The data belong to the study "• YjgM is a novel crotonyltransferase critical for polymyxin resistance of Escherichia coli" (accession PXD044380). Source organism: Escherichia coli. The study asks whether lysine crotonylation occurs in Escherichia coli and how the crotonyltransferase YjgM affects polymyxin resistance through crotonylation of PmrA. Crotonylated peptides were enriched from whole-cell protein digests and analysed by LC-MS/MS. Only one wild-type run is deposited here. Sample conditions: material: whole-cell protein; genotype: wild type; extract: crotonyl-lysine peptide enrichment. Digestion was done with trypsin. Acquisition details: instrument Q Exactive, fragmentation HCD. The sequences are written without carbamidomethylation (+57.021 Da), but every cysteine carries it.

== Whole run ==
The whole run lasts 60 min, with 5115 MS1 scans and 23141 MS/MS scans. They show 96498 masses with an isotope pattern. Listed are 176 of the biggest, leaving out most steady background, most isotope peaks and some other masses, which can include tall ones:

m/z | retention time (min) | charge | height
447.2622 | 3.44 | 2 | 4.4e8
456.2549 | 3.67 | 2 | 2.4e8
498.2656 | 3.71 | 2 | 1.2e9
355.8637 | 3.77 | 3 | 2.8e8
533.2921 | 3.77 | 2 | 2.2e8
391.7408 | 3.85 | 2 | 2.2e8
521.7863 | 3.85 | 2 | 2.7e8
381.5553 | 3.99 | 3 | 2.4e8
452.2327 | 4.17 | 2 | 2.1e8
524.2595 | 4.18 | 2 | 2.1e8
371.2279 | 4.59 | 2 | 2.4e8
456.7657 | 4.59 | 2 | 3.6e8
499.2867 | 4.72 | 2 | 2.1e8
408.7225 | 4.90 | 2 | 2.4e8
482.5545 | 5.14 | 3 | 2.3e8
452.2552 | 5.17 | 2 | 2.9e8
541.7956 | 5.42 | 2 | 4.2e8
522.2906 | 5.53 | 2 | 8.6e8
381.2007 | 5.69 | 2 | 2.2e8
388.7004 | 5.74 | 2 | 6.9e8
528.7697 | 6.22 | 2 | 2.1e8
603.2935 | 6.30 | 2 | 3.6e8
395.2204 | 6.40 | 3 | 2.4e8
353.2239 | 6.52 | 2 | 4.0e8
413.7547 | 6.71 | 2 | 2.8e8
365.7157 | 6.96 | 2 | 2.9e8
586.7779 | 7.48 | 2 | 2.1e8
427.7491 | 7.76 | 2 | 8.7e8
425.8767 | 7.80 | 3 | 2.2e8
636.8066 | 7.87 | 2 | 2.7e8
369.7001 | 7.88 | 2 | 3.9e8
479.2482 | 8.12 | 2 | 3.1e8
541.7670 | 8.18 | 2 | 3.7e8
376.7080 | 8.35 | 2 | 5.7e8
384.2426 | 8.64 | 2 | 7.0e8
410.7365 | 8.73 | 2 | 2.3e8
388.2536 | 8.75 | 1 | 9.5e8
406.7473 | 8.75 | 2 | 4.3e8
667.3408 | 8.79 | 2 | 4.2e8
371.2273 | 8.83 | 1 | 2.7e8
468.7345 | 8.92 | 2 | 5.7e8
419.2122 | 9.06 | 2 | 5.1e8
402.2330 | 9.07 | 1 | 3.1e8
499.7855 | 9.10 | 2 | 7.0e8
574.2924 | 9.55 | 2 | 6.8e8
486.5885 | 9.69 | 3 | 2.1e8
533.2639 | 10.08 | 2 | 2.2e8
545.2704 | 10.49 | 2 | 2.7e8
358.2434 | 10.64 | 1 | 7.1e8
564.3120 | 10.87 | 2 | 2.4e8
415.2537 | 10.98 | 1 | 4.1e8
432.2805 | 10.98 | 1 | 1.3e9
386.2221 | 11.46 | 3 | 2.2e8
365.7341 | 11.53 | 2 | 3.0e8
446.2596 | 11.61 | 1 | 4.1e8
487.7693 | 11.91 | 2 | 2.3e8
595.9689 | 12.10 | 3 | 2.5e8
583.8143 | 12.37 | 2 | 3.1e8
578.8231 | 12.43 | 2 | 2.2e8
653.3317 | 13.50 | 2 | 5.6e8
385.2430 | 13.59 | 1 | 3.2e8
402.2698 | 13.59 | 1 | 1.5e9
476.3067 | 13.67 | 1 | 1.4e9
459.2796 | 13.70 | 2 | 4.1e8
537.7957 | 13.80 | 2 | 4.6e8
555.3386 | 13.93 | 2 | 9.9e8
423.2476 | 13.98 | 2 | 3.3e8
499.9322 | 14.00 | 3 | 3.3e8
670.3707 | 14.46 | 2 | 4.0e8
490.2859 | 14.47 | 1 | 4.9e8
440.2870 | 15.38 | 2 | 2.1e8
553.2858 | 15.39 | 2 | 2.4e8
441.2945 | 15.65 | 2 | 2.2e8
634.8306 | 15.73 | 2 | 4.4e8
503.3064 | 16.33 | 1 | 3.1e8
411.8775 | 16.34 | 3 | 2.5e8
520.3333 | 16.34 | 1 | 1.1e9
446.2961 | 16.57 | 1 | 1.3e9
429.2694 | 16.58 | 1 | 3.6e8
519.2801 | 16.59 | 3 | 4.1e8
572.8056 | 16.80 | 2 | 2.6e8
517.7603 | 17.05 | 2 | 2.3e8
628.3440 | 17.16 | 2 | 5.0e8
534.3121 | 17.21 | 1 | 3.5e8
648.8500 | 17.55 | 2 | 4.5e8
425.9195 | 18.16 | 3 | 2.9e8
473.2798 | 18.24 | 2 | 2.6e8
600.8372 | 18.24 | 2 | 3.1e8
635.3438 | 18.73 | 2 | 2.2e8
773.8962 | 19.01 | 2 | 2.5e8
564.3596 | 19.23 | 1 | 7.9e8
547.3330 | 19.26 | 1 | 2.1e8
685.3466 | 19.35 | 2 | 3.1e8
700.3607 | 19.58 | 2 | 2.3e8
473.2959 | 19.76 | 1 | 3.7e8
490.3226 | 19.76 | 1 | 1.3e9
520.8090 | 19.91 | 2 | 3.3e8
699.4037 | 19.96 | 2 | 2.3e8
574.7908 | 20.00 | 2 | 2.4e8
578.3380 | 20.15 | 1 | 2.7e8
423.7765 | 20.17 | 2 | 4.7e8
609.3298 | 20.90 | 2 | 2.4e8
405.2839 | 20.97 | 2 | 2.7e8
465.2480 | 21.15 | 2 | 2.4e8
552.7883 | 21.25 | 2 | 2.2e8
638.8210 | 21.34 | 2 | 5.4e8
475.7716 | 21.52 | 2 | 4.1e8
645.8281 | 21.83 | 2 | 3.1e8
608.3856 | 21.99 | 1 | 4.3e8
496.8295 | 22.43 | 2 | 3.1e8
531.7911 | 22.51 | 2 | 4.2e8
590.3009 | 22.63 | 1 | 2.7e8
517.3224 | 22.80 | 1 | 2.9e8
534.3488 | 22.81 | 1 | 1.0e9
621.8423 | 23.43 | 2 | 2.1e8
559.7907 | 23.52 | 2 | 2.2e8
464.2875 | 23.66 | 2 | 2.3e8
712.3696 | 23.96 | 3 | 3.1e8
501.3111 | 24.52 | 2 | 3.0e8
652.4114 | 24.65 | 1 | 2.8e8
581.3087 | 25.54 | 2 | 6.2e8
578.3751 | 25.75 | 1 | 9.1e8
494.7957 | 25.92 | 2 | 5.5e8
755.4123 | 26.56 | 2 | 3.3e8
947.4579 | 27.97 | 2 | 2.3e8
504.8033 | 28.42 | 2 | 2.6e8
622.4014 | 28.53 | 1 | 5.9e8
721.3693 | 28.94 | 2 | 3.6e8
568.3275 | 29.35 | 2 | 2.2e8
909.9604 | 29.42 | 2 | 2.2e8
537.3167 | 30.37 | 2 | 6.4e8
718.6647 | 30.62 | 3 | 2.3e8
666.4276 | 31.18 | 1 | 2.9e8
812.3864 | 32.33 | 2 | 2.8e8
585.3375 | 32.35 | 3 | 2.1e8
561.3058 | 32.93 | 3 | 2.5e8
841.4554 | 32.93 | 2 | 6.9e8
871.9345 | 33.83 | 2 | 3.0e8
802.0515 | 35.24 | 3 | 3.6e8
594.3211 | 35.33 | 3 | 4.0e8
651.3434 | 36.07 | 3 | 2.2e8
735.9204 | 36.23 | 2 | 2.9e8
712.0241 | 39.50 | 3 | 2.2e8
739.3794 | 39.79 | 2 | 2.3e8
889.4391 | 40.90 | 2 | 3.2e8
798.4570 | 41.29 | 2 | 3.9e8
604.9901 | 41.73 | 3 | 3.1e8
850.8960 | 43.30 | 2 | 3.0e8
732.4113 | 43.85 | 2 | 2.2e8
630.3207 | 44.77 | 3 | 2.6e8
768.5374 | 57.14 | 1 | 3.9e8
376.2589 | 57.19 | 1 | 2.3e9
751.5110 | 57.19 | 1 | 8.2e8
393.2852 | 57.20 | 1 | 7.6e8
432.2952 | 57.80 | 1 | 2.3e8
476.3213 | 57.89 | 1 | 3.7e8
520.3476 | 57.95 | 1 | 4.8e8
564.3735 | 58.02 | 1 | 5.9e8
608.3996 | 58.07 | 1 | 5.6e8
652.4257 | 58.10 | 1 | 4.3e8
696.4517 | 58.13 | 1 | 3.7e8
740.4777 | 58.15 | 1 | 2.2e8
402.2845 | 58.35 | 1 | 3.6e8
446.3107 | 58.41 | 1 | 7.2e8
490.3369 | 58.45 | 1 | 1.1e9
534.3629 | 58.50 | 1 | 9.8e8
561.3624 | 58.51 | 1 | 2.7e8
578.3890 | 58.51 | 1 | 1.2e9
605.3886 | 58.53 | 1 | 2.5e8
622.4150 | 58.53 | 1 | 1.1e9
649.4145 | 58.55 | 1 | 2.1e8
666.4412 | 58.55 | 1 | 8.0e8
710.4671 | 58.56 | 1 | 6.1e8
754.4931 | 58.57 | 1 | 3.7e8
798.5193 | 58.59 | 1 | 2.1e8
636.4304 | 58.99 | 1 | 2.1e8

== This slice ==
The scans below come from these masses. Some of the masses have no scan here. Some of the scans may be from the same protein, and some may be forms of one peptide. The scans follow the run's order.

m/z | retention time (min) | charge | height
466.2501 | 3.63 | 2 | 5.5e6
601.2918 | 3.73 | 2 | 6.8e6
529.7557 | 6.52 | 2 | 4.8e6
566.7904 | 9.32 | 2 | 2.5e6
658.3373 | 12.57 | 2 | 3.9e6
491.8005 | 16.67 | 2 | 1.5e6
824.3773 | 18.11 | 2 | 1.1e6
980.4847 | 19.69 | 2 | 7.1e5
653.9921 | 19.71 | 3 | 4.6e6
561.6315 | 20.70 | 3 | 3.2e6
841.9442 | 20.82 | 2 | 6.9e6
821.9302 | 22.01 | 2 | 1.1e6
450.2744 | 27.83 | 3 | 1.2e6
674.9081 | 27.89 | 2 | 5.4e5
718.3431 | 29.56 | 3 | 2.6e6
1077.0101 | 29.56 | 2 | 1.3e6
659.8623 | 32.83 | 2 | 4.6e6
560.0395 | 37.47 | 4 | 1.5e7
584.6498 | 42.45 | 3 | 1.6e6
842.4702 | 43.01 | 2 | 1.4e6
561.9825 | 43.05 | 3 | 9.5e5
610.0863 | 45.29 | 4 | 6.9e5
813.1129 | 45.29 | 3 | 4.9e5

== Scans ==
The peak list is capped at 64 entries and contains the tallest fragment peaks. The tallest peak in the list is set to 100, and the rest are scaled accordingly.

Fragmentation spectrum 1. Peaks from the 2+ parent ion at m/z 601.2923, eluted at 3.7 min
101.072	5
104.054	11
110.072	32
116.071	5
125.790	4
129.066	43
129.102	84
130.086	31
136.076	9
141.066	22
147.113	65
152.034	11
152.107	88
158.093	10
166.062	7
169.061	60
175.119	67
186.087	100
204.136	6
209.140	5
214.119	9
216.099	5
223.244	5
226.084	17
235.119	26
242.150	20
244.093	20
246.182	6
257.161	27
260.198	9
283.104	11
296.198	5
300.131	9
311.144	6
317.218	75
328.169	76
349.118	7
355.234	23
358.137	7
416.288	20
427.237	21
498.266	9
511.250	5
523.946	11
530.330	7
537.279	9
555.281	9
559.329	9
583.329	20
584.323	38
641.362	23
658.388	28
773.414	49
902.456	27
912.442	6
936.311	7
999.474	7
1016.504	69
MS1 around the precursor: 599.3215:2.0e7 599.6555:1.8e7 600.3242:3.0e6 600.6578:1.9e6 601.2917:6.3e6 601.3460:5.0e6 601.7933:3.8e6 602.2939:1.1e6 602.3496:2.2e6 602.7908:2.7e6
Ions assigned:
b2: 186.087
y1-H2O: 129.102
y3: 317.218
y9: 1016.504
y1: 147.113
b2-NH3: 169.061
y7: 773.414
y1-NH3: 130.086
y6: 658.388
y8: 902.456
y6-NH3: 641.362
y4: 416.288
internal NE: 244.093
internal NE-H2O: 226.084
b3-NH3: 283.104
a2: 158.093
b3: 300.131
y2: 260.198
internal NV: 214.119
y9-NH3: 999.474
y5: 530.330
internal DQN: 358.137
internal NE-CO: 216.099
imm. Q: 101.072
Top candidate: GQNEDQNVGIK (99%)
Protein: Chaperonin GroEL (groEL, P0A6F7)

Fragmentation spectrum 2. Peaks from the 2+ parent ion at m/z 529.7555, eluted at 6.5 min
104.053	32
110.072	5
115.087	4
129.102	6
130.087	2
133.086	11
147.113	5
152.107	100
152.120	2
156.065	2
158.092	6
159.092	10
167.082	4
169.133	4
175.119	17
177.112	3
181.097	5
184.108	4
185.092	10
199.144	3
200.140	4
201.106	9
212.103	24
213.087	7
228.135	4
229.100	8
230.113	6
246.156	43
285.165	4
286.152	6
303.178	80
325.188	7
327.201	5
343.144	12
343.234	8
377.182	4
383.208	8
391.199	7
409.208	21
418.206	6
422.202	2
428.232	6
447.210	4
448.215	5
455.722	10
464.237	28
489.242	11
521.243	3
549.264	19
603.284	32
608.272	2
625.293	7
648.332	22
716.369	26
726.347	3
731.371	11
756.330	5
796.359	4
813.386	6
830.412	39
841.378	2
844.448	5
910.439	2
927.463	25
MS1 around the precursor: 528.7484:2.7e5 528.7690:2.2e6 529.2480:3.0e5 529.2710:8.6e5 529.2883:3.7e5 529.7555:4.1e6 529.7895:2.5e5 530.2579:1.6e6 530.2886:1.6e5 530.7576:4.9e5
Ions assigned:
y2: 246.156
imm. M: 104.053
b3: 409.208
y1: 175.119
a2: 185.092
b3-H2O: 391.199
b2: 213.087
y1-NH3: 158.092
y4: 448.215
p-NH3^2: 521.243
Top candidate: N[Deamidated]PK[Crotonyl]AMDSAR (75%) or NPK[Crotonyl]AMDSAR with an M+1 precursor (15%)
The extra dalton could be deamidation or an isotope peak.
Protein: Protease 3 (ptrA, Q8X6M8)

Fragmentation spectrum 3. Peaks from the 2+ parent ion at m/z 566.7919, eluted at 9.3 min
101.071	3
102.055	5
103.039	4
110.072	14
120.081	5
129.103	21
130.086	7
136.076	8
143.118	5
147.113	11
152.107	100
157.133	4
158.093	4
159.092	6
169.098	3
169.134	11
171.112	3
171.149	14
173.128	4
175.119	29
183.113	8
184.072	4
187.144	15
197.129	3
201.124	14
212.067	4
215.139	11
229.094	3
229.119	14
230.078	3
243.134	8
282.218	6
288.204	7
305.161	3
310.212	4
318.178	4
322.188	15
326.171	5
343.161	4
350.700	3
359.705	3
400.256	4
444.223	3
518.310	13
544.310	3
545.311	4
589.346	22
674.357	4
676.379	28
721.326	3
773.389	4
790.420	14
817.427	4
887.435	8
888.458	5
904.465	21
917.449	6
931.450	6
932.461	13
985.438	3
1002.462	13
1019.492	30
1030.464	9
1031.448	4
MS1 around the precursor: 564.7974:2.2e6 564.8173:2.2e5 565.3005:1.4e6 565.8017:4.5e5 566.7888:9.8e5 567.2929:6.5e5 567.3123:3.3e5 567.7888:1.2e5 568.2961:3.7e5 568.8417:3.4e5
Ions assigned:
y8: 1019.492
y1: 175.119
y5: 676.379
y4: 589.346
y7: 904.465
y2: 322.188
a2: 201.124
y6: 790.420
b2: 229.119
y8-NH3: 1002.462
y3: 518.310
y7-NH3: 887.435
imm. F: 120.081
b3: 343.161
y1-NH3: 158.093
y6-NH3: 773.389
y2-NH3: 305.161
y7-NH3^2: 444.223
Top candidate: IDNNSAK[Crotonyl]FR (99%)
Protein: Protease 3 (ptrA, Q8X6M8)

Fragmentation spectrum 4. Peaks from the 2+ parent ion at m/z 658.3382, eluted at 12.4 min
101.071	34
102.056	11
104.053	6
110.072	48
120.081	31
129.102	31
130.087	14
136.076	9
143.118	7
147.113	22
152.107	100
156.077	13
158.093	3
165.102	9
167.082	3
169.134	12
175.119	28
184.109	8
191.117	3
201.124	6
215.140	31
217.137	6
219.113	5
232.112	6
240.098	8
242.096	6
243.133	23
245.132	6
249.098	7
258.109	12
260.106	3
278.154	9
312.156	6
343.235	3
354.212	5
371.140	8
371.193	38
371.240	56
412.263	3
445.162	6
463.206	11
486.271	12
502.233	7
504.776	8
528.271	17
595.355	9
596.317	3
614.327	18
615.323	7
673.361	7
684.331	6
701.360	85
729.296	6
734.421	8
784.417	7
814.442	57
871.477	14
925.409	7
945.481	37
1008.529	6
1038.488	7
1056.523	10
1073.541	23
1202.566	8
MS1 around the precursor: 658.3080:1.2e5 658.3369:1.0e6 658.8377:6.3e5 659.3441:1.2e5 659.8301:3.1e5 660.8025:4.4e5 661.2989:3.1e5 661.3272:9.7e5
Ions assigned:
y5: 701.360
y6: 814.442
y2: 371.240
b3: 371.193
y7: 945.481
imm. Q: 101.071
a2: 215.140
y1: 175.119
b2: 243.133
y8: 1073.541
y4: 614.327
y8-H2O^2: 528.271
internal EQ: 258.109
y3: 486.271
imm. E: 102.056
y8-NH3: 1056.523
internal EQ-H2O: 240.098
b4: 502.233
b5: 615.323
imm. M: 104.053
internal QM-CO: 232.112
internal ML-CO: 217.137
internal LS: 201.124
internal ML: 245.132
internal DK[Crotonyl]: 312.156
y2-NH3: 354.212
y1-NH3: 158.093
internal QM: 260.106
y4-H2O: 596.317
Top candidate: IEQMLSQDK[Crotonyl]R (99%)
Protein: Glutamine--fructose-6-phosphate aminotransferase [isomerizing] (glmS, Q8XEG2)

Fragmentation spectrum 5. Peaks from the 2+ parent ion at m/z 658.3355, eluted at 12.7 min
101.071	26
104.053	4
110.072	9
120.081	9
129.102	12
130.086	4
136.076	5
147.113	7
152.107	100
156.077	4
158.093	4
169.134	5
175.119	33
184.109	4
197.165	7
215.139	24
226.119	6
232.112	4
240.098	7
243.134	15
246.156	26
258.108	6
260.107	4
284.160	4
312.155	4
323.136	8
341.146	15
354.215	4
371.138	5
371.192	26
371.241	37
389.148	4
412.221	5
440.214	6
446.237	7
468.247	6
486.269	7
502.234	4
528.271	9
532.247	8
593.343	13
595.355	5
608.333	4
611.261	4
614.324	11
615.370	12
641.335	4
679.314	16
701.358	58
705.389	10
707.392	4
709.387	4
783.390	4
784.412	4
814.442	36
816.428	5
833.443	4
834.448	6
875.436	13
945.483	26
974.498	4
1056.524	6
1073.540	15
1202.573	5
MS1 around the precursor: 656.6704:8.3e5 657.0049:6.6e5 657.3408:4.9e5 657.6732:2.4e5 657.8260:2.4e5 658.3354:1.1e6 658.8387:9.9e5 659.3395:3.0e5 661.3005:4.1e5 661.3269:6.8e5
Same precursor as scan 4 and at about the same time. Recurring here: scan 4's y1, y2, y3, y4, y5, y6, y7 and y8.
Ions assigned:
y5: 701.358
y2: 371.241
y6: 814.442
y1: 175.119
b3: 371.192
y7: 945.483
imm. Q: 101.071
a2: 215.139
y8: 1073.540
b2: 243.134
y4: 614.324
y8-H2O^2: 528.271
internal EQ-H2O: 240.098
y3: 486.269
internal QDK[Crotonyl]: 440.214
y8-NH3: 1056.524
internal EQ: 258.108
internal EQM-H2O: 371.138
y9: 1202.573
imm. M: 104.053
internal DK[Crotonyl]: 312.155
y2-NH3: 354.215
y1-NH3: 158.093
b4: 502.234
internal QM-CO: 232.112
internal QM: 260.107
internal EQM: 389.148
internal DK[Crotonyl]-CO: 284.160
Top candidate: IEQMLSQDK[Crotonyl]R (99%)
Protein: Glutamine--fructose-6-phosphate aminotransferase [isomerizing] (glmS, Q8XEG2)

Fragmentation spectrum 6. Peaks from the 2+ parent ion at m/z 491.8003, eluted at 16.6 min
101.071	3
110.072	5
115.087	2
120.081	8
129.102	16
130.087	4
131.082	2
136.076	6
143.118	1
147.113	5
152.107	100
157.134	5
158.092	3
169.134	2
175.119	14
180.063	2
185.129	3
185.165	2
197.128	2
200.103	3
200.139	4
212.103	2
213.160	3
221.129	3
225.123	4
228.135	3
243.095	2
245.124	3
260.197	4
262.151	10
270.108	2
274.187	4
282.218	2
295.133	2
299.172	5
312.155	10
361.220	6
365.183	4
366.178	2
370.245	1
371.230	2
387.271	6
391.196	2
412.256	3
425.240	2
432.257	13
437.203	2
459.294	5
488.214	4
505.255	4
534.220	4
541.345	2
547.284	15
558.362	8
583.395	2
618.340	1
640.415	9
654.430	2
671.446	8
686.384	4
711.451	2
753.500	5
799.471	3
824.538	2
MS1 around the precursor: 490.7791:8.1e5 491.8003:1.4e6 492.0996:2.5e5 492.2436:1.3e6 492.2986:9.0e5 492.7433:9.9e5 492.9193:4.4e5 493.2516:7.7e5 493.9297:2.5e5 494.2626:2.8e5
Ions assigned:
y1-H2O: 129.102
b2: 312.155
y6: 671.446
y5: 558.362
y1: 147.113
y4: 459.294
y1-NH3: 130.087
y2: 260.197
imm. Q: 101.071
b3: 425.240
y3-NH3: 371.230
y3-H2O: 370.245
Top candidate: DK[Crotonyl]IVAQIK (85%)
Protein: Protease 3 (ptrA, Q8X6M8)

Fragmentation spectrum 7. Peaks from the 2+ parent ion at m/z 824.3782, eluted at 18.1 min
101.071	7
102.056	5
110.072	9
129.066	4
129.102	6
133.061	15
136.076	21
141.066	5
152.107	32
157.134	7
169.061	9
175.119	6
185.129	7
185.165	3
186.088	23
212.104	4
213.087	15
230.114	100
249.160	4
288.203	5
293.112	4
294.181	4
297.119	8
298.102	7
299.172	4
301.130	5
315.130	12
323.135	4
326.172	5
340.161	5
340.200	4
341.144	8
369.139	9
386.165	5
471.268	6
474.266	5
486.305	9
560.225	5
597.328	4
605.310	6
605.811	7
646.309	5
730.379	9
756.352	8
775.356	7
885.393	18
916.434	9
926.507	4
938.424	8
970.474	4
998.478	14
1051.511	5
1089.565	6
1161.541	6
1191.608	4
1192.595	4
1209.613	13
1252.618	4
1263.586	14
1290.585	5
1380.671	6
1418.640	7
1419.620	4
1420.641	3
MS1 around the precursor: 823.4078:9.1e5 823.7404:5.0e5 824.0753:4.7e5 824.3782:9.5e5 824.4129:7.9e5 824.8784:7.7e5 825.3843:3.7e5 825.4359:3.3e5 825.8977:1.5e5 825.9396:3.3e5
Ions assigned:
y2: 230.114
imm. Y: 136.076
b6: 885.393
y1: 133.061
y2-NH3: 213.087
b7: 998.478
imm. H: 110.072
b5: 756.352
y3-NH3: 341.144
b10: 1418.640
imm. Q: 101.071
b8: 1161.541
internal K[Crotonyl]E: 326.172
b9: 1290.585
imm. E: 102.056
y3-H2O: 340.161
b4: 560.225
b2: 301.130
y2-H2O: 212.104
internal YE: 293.112
Top candidate: HYMQK[Crotonyl]EIYEQPN (90%)
Protein: Glutamine--fructose-6-phosphate aminotransferase [isomerizing] (glmS, Q8XEG2)

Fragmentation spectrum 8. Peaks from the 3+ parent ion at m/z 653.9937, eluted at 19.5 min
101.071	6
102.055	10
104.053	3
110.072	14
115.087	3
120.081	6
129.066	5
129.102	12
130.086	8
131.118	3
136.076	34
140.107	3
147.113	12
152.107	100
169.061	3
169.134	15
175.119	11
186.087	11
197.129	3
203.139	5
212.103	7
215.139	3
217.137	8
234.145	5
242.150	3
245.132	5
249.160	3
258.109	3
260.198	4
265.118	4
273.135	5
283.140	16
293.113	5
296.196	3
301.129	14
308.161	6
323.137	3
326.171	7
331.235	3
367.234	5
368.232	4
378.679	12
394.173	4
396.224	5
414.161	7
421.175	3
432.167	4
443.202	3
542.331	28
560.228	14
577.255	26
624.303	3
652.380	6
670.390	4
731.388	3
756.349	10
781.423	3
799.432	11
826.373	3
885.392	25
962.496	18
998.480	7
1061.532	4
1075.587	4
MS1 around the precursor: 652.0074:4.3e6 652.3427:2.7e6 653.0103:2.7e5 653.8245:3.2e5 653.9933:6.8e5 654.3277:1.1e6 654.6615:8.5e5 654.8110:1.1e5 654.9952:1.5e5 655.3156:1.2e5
Relative to scan 7, the neutral mass is about 312.22 Da heavier. Shared peaks include that scan's b2, b4, b5, b6 and b7. Shifted by that mass: that scan's y2 to 542.331 (y5 here).
Ions assigned:
imm. Y: 136.076
y5: 542.331
b6: 885.392
y8: 962.496
internal PNA: 283.140
b4: 560.228
b2: 301.129
imm. H: 110.072
b5^2: 378.679
y1: 147.113
y1-H2O: 129.102
y7: 799.432
internal NA: 186.087
b5: 756.349
imm. E: 102.055
y1-NH3: 130.086
b7: 998.480
b3-H2O: 414.161
internal PN: 212.103
internal K[Crotonyl]E: 326.171
imm. Q: 101.071
internal K[Crotonyl]E-H2O: 308.161
internal PNAI: 396.224
a2: 273.135
internal YE: 293.113
y6: 670.390
b3: 432.167
internal YE-CO: 265.118
y9: 1075.587
y2: 260.198
imm. M: 104.053
b6^2: 443.202
internal EQ: 258.109
y3: 331.235
internal YEQ: 421.175
y7-H2O: 781.423
Top candidate: HYMQK[Crotonyl]EIYEQPNAIK (99%)
Protein: Glutamine--fructose-6-phosphate aminotransferase [isomerizing] (glmS, Q8XEG2)

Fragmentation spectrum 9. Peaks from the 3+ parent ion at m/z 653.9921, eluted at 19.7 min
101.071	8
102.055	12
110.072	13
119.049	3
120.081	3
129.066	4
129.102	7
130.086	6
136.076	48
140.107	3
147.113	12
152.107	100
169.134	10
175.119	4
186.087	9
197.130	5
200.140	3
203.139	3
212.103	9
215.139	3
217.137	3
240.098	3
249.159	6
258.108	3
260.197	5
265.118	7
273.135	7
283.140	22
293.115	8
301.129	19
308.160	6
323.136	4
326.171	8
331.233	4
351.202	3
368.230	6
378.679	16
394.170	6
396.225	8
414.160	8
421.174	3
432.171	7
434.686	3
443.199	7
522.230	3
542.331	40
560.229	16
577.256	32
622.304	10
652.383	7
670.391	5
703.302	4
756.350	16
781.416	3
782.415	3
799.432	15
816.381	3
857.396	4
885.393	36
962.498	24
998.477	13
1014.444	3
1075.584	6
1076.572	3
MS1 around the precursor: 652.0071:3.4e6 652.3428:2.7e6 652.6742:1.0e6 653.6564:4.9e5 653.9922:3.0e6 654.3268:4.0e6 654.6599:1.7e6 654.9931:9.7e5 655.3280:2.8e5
Same precursor as scan 8 and at about the same time. Recurring here: that scan's y1, y2, y3, y5, y6, y7, y8 and y9.
Ions assigned:
imm. Y: 136.076
y5: 542.331
b6: 885.393
y8: 962.498
internal PNA: 283.140
b2: 301.129
b5^2: 378.679
b4: 560.229
b5: 756.350
y7: 799.432
imm. H: 110.072
b7: 998.477
y1: 147.113
imm. E: 102.055
internal PN: 212.103
internal NA: 186.087
b3-H2O: 414.160
internal PNAI: 396.225
internal YE: 293.115
internal K[Crotonyl]E: 326.171
imm. Q: 101.071
y1-H2O: 129.102
internal YE-CO: 265.118
a2: 273.135
b3: 432.171
b6^2: 443.199
internal K[Crotonyl]E-H2O: 308.160
y9: 1075.584
y1-NH3: 130.086
y2: 260.197
y6: 670.391
a6: 857.396
y3: 331.233
internal EQ-H2O: 240.098
y7-H2O: 781.416
internal YEQ: 421.174
internal EQ: 258.108
b6-NH3^2: 434.686
Top candidate: HYMQK[Crotonyl]EIYEQPNAIK (99%)
Protein: Glutamine--fructose-6-phosphate aminotransferase [isomerizing] (glmS, Q8XEG2)

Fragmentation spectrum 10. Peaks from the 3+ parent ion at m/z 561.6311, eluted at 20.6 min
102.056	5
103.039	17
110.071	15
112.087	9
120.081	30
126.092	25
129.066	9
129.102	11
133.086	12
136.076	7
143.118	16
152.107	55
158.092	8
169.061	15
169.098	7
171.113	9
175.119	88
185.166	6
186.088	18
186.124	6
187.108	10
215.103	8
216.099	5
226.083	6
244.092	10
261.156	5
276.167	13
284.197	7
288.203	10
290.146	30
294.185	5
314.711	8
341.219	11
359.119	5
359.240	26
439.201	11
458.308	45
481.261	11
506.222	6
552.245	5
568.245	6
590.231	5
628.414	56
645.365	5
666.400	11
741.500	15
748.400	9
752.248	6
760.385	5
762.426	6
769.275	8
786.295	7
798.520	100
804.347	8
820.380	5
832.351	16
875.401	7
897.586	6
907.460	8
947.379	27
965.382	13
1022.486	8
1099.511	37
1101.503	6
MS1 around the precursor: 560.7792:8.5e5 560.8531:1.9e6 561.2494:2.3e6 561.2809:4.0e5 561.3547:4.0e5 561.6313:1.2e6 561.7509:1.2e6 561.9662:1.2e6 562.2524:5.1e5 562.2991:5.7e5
Compared with scan 1, this peptide measures about 481.30 Da heavier. The peaks in common include that scan's b2. Moved by the same mass: that scan's y1 to 628.414 (y5 here), y2 to 741.500 (y6 here), y3 to 798.520 (y7 here), y4 to 897.586 (y8 here).
Ions assigned:
y7: 798.520
y1: 175.119
y5: 628.414
y4: 458.308
y3: 359.240
imm. K(ac)-NH3: 126.092
b2: 186.088
imm. K(ac): 143.118
y6: 741.500
b2-NH3: 169.061
internal GIK[Acetyl]: 341.219
y2: 288.203
internal NE: 244.092
internal GI: 171.113
imm. R-NH3: 112.087
b7-NH3: 769.275
a2: 158.092
y5^2: 314.711
internal IK[Acetyl]: 284.197
b7: 786.295
internal NE-H2O: 226.083
y8: 897.586
internal NE-CO: 216.099
imm. E: 102.056
internal NED: 359.119
Top candidate: GQNEDQNVGIK[Acetyl]VALR (90%)
Protein: Chaperonin GroEL (groEL, P0A6F7)

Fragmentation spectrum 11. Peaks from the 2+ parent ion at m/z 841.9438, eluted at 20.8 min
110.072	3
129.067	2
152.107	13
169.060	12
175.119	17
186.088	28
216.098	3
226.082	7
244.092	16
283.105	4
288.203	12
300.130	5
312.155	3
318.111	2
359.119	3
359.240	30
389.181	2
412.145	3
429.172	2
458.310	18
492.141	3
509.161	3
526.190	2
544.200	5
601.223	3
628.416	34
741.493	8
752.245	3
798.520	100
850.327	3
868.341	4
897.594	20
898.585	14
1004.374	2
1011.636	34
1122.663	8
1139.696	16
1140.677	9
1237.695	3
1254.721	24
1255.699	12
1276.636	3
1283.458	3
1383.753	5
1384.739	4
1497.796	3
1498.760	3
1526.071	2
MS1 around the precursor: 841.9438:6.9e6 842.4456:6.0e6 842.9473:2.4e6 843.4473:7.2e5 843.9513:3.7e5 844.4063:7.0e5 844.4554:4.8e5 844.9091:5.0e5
Same neutral mass as scan 10, in a different charge state and at about the same time. Shared peaks include that scan's y1, y2, y3, y4, y5, y6, y7 and y8.
Ions assigned:
y7: 798.520
y5: 628.416
y9: 1011.636
y3: 359.240
b2: 186.088
y11: 1254.721
y8: 897.594
y4: 458.310
y1: 175.119
y10: 1139.696
internal NE: 244.092
y2: 288.203
b2-NH3: 169.060
y6: 741.493
y10-NH3: 1122.663
internal NE-H2O: 226.082
b5: 544.200
y12: 1383.753
b3: 300.130
b3-NH3: 283.105
b8-NH3: 868.341
internal NE-CO: 216.098
y13: 1497.796
b4-NH3: 412.145
internal NED: 359.119
y11-NH3: 1237.695
b4: 429.172
b5-H2O: 526.190
Top candidate: GQNEDQNVGIK[Acetyl]VALR (90%)
Protein: Chaperonin GroEL (groEL, P0A6F7)

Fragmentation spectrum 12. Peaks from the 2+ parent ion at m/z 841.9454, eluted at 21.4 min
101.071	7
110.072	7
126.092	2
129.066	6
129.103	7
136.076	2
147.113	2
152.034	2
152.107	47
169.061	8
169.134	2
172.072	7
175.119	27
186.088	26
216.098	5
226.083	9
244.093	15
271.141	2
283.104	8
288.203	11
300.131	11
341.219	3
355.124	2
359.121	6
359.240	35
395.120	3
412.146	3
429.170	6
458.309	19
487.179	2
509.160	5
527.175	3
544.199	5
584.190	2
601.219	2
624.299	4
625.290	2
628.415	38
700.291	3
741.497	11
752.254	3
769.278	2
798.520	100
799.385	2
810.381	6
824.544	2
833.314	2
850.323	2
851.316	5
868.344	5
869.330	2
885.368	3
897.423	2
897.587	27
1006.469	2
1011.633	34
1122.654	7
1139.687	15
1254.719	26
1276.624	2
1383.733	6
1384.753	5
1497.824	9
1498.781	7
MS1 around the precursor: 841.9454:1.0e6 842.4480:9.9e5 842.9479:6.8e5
The same precursor as scan 11. Shared peaks include scan 11's y4, y5, y6, y7, y8, y9, y10 and y11.
Ions assigned:
y7: 798.520
y5: 628.415
y3: 359.240
y9: 1011.633
y1: 175.119
y8: 897.587
y11: 1254.719
b2: 186.088
y4: 458.309
y10: 1139.687
internal NE: 244.093
y2: 288.203
y6: 741.497
b3: 300.131
internal NE-H2O: 226.083
b2-NH3: 169.061
b3-NH3: 283.104
imm. Q: 101.071
y10-NH3: 1122.654
b4: 429.170
internal NED: 359.121
b8-NH3: 868.344
internal NE-CO: 216.098
b5: 544.199
b5-NH3: 527.175
b4-NH3: 412.146
internal GIK[Acetyl]: 341.219
b8: 885.368
b7-NH3: 769.278
internal NVG: 271.141
internal QNED: 487.179
imm. K(ac)-NH3: 126.092
Top candidate: GQNEDQNVGIK[Acetyl]VALR (90%)
Protein: Chaperonin GroEL (groEL, P0A6F7)

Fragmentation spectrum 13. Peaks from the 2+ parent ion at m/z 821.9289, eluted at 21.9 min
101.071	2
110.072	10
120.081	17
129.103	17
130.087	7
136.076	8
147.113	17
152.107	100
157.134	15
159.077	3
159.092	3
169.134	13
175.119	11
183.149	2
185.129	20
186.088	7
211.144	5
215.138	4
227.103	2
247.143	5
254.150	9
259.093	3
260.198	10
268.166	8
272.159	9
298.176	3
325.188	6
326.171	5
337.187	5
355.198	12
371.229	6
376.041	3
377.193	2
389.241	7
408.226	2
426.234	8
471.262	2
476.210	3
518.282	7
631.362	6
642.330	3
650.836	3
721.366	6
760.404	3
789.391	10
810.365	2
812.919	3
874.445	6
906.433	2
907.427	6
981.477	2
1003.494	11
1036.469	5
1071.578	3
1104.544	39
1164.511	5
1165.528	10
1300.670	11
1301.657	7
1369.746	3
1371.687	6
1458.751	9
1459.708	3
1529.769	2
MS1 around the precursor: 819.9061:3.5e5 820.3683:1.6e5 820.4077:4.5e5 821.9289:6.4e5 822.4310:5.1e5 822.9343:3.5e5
Ions assigned:
y9: 1104.544
b2: 185.129
y1: 147.113
y1-H2O: 129.103
a2: 157.134
internal SAK[Crotonyl]: 355.198
y8: 1003.494
y10: 1300.670
y2: 260.198
y12: 1458.751
b3: 272.159
b3-H2O: 254.150
internal AK[Crotonyl]: 268.166
internal ASAK[Crotonyl]: 426.234
y1-NH3: 130.087
y3: 389.241
y4: 518.282
b4-H2O: 325.188
y7: 874.445
y5: 631.362
y3-H2O: 371.229
y12-NH3^2: 721.366
y11: 1371.687
internal SAK[Crotonyl]-H2O: 337.187
y10^2: 650.836
internal K[Crotonyl]T: 298.176
y6: 760.404
internal AS: 159.077
p-H2O^2: 812.919
y10-NH3^2: 642.330
internal EE: 259.093
y13: 1529.769
Top candidate: IASAK[Crotonyl]TENELEEIK (99%)
Protein: Transcription-repair-coupling factor (mfd, P30958)

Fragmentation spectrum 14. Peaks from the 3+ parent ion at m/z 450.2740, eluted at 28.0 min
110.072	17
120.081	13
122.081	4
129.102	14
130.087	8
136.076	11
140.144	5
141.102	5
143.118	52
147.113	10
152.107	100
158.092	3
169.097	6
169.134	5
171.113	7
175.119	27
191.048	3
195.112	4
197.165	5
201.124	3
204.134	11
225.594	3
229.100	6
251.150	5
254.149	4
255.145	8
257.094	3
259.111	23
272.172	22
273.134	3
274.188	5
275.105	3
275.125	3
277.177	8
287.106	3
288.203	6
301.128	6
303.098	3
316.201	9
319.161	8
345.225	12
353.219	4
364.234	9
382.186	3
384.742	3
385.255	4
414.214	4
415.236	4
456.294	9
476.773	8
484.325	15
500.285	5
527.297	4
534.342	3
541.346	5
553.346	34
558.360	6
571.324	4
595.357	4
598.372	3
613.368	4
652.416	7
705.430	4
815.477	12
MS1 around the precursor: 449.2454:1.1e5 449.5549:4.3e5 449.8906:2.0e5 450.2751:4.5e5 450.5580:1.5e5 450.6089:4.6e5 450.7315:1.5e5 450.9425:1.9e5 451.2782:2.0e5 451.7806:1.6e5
Ions assigned:
a2: 143.118
y5: 553.346
y1: 175.119
y2: 272.172
imm. H: 110.072
y7: 815.477
imm. Y: 136.076
internal IIH: 364.234
y4: 456.294
y5^2: 277.177
y8^2: 476.773
y2-NH3: 255.145
b2: 171.113
y6: 652.416
internal IIHY: 527.297
y3: 385.255
internal IHY: 414.214
y1-NH3: 158.092
b5: 534.342
Top candidate: GIIIHYVPALPR (99%)
Protein: Protease 3 (ptrA, Q8X6M8)

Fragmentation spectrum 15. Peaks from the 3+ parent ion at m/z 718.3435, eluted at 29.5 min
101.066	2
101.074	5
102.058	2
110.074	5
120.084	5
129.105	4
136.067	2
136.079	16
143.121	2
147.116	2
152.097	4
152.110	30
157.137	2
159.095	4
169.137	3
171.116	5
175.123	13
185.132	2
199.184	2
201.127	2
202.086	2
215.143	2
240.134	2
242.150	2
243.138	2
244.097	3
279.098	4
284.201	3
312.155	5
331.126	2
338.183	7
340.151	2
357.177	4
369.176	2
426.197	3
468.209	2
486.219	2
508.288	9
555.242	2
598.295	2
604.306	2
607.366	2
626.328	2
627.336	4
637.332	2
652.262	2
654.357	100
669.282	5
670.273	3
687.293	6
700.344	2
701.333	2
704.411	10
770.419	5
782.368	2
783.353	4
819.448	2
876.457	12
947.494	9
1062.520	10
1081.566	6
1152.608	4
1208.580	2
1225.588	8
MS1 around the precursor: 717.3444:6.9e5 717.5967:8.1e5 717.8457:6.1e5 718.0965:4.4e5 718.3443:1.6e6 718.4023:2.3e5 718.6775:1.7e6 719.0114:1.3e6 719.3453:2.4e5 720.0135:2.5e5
Ions assigned:
y7: 876.457
y5: 704.411
y9: 1062.520
y8: 947.494
y4: 508.288
y10: 1225.588
y2: 338.183
b6: 687.293
b6-H2O: 669.282
b7-NH3: 783.353
b3: 357.177
b6-NH3: 670.273
internal GDK[Crotonyl]G: 426.197
b4: 486.219
b3-NH3: 340.151
b4-H2O: 468.209
b5-H2O: 555.242
b7-H2O: 782.368
internal GDK[Crotonyl]: 369.176
internal ESN: 331.126
Top candidate: QDIESNLQYDAGDK[Crotonyl]GIYR (99%)
Protein: Glutamine--fructose-6-phosphate aminotransferase [isomerizing] (glmS, Q8XEG2)

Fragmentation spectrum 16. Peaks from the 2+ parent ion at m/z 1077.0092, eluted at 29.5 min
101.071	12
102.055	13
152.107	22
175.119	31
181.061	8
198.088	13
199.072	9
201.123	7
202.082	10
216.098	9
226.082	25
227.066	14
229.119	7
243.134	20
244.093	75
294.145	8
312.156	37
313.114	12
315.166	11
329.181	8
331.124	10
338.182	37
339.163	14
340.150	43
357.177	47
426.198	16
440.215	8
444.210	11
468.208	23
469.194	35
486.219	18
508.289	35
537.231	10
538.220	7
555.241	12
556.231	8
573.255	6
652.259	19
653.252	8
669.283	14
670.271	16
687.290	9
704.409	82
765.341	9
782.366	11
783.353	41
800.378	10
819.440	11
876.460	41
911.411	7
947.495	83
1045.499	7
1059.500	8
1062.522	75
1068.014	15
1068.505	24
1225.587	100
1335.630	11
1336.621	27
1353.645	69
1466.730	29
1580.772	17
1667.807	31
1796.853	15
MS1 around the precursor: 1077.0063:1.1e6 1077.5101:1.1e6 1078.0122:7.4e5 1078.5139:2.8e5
The same neutral mass as scan 15, at another charge and at about the same time. Recurring here: that scan's b6, y2, y4, y5, y7, y8, y9 and y10.
Ions assigned:
y10: 1225.587
y8: 947.495
y5: 704.409
b2: 244.093
y9: 1062.522
y11: 1353.645
b3: 357.177
b3-NH3: 340.150
y7: 876.460
b7-NH3: 783.353
internal DK[Crotonyl]: 312.156
y2: 338.182
b4-NH3: 469.194
y4: 508.289
y1: 175.119
y14: 1667.807
y12: 1466.730
y11-NH3: 1336.621
b2-H2O: 226.082
p-NH3^2: 1068.505
b4-H2O: 468.208
internal IE: 243.134
b4: 486.219
y13: 1580.772
b6-NH3: 670.271
internal GDK[Crotonyl]G: 426.198
y15: 1796.853
p-H2O^2: 1068.014
b2-NH3: 227.066
b3-H2O: 339.163
b6-H2O: 669.283
imm. E: 102.055
internal ESN-H2O: 313.114
b5-H2O: 555.241
a1: 101.071
internal SNL: 315.166
y6: 819.440
y11-H2O: 1335.630
internal IESN: 444.210
b7-H2O: 782.366
internal SN: 202.082
b7: 800.378
internal ESN: 331.124
b6: 687.290
a2: 216.098
b5-NH3: 556.231
a3: 329.181
internal AGDK[Crotonyl]: 440.215
internal DI-CO: 201.123
y9-NH3: 1045.499
b8-NH3: 911.411
internal DI: 229.119
b5: 573.255
Top candidate: QDIESNLQYDAGDK[Crotonyl]GIYR (99%)
Protein: Glutamine--fructose-6-phosphate aminotransferase [isomerizing] (glmS, Q8XEG2)

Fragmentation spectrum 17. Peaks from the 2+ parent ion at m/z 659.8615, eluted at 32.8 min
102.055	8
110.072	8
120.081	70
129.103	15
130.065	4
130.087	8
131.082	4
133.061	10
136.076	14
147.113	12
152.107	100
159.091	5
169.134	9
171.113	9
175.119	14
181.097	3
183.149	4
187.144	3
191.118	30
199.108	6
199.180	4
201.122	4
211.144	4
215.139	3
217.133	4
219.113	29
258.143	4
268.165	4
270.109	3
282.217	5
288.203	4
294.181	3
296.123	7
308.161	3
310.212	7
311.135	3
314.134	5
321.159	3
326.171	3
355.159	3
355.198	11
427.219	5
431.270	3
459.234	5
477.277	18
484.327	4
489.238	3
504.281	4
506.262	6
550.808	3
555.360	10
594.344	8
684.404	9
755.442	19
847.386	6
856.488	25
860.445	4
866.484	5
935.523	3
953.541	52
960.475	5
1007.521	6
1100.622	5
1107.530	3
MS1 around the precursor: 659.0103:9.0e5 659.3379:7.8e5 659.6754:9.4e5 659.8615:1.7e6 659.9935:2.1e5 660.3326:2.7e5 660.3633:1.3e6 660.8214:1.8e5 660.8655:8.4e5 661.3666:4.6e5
Ions assigned:
imm. F: 120.081
y8: 953.541
a2: 191.118
b2: 219.113
y7: 856.488
y6: 755.442
y8^2: 477.277
y1: 175.119
y4: 555.360
y5: 684.404
internal PT-CO: 171.113
imm. E: 102.055
internal K[Crotonyl]L: 310.212
internal PT: 199.108
internal K[Crotonyl]L-CO: 282.217
internal AK[Crotonyl]: 268.165
y2: 288.203
y3: 484.327
y8-H2O: 935.523
internal PT-H2O: 181.097
y9^2: 550.808
Top candidate: AFFPTAEAK[Crotonyl]LR (99%)
Protein: Protease 3 (ptrA, Q8X6M8)

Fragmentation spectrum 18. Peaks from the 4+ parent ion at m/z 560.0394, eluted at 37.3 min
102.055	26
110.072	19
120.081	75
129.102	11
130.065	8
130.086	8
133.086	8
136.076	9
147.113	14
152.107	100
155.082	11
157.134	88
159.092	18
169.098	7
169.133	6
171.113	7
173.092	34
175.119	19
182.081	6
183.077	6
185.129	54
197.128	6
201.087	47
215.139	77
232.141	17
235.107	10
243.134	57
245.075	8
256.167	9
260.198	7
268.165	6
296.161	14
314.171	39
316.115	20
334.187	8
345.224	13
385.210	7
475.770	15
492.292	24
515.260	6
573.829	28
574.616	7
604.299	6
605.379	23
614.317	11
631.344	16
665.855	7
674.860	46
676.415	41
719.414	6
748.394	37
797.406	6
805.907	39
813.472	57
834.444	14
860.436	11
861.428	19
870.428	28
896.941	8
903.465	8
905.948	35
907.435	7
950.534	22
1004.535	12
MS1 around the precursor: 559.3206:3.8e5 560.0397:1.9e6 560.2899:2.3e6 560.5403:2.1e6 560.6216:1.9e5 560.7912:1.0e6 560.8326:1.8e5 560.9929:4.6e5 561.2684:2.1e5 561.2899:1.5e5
Ions assigned:
internal AL-CO: 157.134
a2: 215.139
imm. F: 120.081
y7: 813.472
b2: 243.134
internal AL: 185.129
internal EA: 201.087
y11^2: 674.860
y6: 676.415
y13^2: 805.907
b3: 314.171
y12^2: 748.394
y15^2: 905.948
internal EA-CO: 173.092
y14^2: 870.428
y9^2: 573.829
imm. E: 102.055
y4: 492.292
y5: 605.379
y8: 950.534
internal AED: 316.115
imm. H: 110.072
y14-H2O^2: 861.428
y1: 175.119
y2: 232.141
y10^2: 631.344
y8^2: 475.770
b3-H2O: 296.161
y3: 345.224
internal FS: 235.107
internal ALA: 256.167
internal K[Crotonyl]H: 334.187
y15-H2O^2: 896.941
internal ED: 245.075
internal EALA: 385.210
y11-H2O^2: 665.855
internal LG: 171.113
y15^3: 604.299
internal EA-H2O: 183.077
Top candidate: IEALAEDFSDK[Crotonyl]HHALFLGR (99%)
Protein: Glutamine--fructose-6-phosphate aminotransferase [isomerizing] (glmS, Q8XEG2)

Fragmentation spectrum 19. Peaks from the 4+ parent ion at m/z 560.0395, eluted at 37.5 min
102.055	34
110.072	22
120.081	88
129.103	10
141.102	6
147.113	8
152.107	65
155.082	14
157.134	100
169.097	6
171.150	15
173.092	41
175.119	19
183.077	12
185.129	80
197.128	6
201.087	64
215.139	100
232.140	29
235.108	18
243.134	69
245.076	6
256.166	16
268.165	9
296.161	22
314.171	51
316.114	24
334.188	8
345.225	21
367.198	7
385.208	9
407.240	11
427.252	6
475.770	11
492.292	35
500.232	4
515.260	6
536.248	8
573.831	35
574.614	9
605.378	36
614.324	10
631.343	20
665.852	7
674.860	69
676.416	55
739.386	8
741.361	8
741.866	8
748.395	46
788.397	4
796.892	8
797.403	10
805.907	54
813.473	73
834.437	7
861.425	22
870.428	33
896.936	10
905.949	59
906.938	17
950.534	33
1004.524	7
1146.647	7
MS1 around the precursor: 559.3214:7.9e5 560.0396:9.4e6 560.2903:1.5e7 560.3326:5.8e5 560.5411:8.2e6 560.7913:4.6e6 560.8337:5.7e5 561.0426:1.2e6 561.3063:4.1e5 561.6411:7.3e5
Same precursor as scan 18 and at about the same time. Shared peaks include that scan's y8^2, y9^2, y10^2, y11^2, y12^2, y13^2, y14^2 and y15^2.
Ions assigned:
a2: 215.139
internal AL-CO: 157.134
imm. F: 120.081
internal AL: 185.129
y7: 813.473
y11^2: 674.860
b2: 243.134
internal EA: 201.087
y15^2: 905.949
y6: 676.416
y13^2: 805.907
b3: 314.171
y12^2: 748.395
internal EA-CO: 173.092
y5: 605.378
y9^2: 573.831
y4: 492.292
imm. E: 102.055
y14^2: 870.428
y8: 950.534
y2: 232.140
internal AED: 316.114
b3-H2O: 296.161
imm. H: 110.072
y14-H2O^2: 861.425
y3: 345.225
y10^2: 631.343
y1: 175.119
internal FS: 235.108
internal ALA: 256.166
internal EA-H2O: 183.077
y8^2: 475.770
y7^2: 407.240
y15-H2O^2: 896.936
internal EALA: 385.208
internal SDK[Crotonyl]H: 536.248
y12-H2O^2: 739.386
internal K[Crotonyl]H: 334.188
y9: 1146.647
y11-H2O^2: 665.852
b4: 427.252
internal ED: 245.076
Top candidate: IEALAEDFSDK[Crotonyl]HHALFLGR (99%)
Protein: Glutamine--fructose-6-phosphate aminotransferase [isomerizing] (glmS, Q8XEG2)

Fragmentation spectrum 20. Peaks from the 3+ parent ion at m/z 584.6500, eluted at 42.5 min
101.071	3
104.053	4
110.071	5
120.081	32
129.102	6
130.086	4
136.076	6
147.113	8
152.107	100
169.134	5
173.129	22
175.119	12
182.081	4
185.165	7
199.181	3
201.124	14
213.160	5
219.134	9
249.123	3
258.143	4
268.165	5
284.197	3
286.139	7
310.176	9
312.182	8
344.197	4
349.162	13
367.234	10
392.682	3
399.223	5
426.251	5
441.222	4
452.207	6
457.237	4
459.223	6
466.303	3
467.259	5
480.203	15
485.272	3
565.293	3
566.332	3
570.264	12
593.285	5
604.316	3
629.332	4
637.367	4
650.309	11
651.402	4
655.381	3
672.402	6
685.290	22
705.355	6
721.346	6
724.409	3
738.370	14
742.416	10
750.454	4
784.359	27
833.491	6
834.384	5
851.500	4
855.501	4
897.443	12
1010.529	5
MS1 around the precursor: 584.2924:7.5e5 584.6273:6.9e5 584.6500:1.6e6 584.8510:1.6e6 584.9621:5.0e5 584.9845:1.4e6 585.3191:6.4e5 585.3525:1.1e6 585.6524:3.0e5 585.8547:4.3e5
Ions assigned:
imm. F: 120.081
y6: 784.359
y5: 685.290
y1: 175.119
y7: 897.443
y4: 570.264
b6: 742.416
y2: 312.182
internal DLG: 286.139
b3: 459.223
imm. H: 110.071
y8: 1010.529
internal DLGL: 399.223
b2: 344.197
b5: 629.332
b7: 855.501
y3: 441.222
y6^2: 392.682
b6-H2O: 724.409
internal LGL: 284.197
Top candidate: FK[Crotonyl]DLGLLIVDEEHR (99%)
Protein: Transcription-repair-coupling factor (mfd, P30958)

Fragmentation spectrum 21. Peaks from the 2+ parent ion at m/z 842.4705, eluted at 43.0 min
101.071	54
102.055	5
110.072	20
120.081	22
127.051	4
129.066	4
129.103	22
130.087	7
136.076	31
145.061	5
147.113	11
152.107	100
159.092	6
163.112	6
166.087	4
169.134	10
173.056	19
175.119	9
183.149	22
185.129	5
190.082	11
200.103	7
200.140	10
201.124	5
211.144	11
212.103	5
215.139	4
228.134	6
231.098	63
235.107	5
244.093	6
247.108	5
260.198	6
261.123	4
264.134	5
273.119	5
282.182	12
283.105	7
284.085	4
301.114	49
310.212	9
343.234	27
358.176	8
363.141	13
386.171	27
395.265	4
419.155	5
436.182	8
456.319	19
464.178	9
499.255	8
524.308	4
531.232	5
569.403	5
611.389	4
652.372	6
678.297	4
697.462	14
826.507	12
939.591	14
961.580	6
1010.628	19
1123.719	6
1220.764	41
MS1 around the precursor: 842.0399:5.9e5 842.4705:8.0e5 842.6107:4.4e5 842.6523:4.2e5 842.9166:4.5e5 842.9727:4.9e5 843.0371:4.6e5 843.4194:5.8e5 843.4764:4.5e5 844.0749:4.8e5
Ions assigned:
imm. Q: 101.071
b3: 301.114
y11: 1220.764
imm. Y: 136.076
y1-H2O: 129.103
y9: 1010.628
b2: 173.056
y3: 456.319
y6: 697.462
y8: 939.591
internal PIA: 282.182
y7: 826.507
y1: 147.113
b4: 464.178
a4: 436.182
b3-H2O: 283.105
y1-NH3: 130.087
y2: 260.198
y10: 1123.719
a3: 273.119
y4: 569.403
imm. E: 102.055
a2: 145.061
b3-NH3: 284.085
internal PIAL: 395.265
internal PIALE: 524.308
Top candidate: GDQYPIALEGALK[Crotonyl]LK (99%)
Protein: Glutamine--fructose-6-phosphate aminotransferase [isomerizing] (glmS, Q8XEG2)

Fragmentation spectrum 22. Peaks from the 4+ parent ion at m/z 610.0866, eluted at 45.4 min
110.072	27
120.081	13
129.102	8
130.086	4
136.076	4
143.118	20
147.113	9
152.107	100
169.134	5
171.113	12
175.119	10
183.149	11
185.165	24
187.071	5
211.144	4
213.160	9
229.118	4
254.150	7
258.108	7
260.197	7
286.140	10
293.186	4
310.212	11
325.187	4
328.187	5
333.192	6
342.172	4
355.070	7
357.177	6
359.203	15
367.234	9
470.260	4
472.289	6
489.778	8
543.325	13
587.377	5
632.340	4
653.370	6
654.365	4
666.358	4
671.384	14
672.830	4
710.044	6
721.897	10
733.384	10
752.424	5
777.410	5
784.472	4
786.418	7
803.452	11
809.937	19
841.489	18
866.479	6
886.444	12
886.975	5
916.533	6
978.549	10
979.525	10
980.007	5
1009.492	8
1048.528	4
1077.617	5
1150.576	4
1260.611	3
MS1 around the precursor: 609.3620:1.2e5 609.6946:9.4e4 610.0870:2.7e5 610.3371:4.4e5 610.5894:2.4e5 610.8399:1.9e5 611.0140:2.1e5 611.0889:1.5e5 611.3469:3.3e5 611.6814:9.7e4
Ions assigned:
imm. H: 110.072
y8: 841.489
y3: 359.203
y6: 671.384
y5: 543.325
b2: 310.212
y9: 978.549
internal GLD: 286.140
y13^2: 721.897
y1: 175.119
b3: 367.234
y9^2: 489.778
y14^2: 786.418
y12^2: 653.370
internal GLDA: 357.177
y20^3: 710.044
y4: 472.289
internal DIV: 328.187
y10: 1077.617
y14-H2O^2: 777.410
b2-NH3: 293.186
b17^3: 632.340
y7: 784.472
Top candidate: LK[Crotonyl]GLDASIEHDIVHGLQALPSR (99%)
Protein: Glutamine--fructose-6-phosphate aminotransferase [isomerizing] (glmS, Q8XEG2)

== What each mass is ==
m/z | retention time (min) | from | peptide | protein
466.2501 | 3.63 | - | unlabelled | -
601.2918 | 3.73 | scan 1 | GQNEDQNVGIK | groEL
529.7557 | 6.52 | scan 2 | N[Deamidated]PK[Crotonyl]AMDSAR (uncertain) | ptrA
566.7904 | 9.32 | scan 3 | IDNNSAK[Crotonyl]FR | ptrA
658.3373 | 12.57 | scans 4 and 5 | IEQMLSQDK[Crotonyl]R | glmS
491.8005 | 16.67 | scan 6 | DK[Crotonyl]IVAQIK | ptrA
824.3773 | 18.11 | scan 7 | HYMQK[Crotonyl]EIYEQPN | glmS
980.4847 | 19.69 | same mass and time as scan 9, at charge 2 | HYMQK[Crotonyl]EIYEQPNAIK | glmS
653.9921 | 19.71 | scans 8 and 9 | HYMQK[Crotonyl]EIYEQPNAIK | glmS
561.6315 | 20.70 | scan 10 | GQNEDQNVGIK[Acetyl]VALR | groEL
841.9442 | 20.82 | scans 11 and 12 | GQNEDQNVGIK[Acetyl]VALR | groEL
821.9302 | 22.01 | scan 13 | IASAK[Crotonyl]TENELEEIK | mfd
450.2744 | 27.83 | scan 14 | GIIIHYVPALPR | ptrA
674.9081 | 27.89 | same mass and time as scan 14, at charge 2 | GIIIHYVPALPR | ptrA
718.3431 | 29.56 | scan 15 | QDIESNLQYDAGDK[Crotonyl]GIYR | glmS
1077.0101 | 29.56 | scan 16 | QDIESNLQYDAGDK[Crotonyl]GIYR | glmS
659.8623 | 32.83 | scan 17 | AFFPTAEAK[Crotonyl]LR | ptrA
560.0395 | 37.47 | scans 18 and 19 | IEALAEDFSDK[Crotonyl]HHALFLGR | glmS
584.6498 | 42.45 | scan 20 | FK[Crotonyl]DLGLLIVDEEHR | mfd
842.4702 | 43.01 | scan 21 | GDQYPIALEGALK[Crotonyl]LK | glmS
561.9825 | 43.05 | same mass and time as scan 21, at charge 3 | GDQYPIALEGALK[Crotonyl]LK | glmS
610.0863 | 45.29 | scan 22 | LK[Crotonyl]GLDASIEHDIVHGLQALPSR | glmS
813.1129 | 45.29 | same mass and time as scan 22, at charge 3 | LK[Crotonyl]GLDASIEHDIVHGLQALPSR | glmS

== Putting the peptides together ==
- Scans 1, 10, 11 and 12: 2 peptides of Chaperonin GroEL (groEL, P0A6F7). These scans cover residues 431-445 of its 548 residues.
- Scans 2, 3, 6, 14 and 17: 5 peptides of Protease 3 (ptrA, Q8X6M8). These scans cover residues 276-287, 296-304, 556-564, 834-844 and 891-898 of its 962 residues.
- Scans 4, 5, 7, 8, 9, 15, 16, 18, 19, 21 and 22: 7 peptides of Glutamine--fructose-6-phosphate aminotransferase [isomerizing] (glmS, Q8XEG2). These scans cover residues 233-265 and 423-488 of its 609 residues.
- Scans 13 and 20: 2 peptides of Transcription-repair-coupling factor (mfd, P30958). These scans cover residues 720-733 and 1030-1043 of its 1148 residues.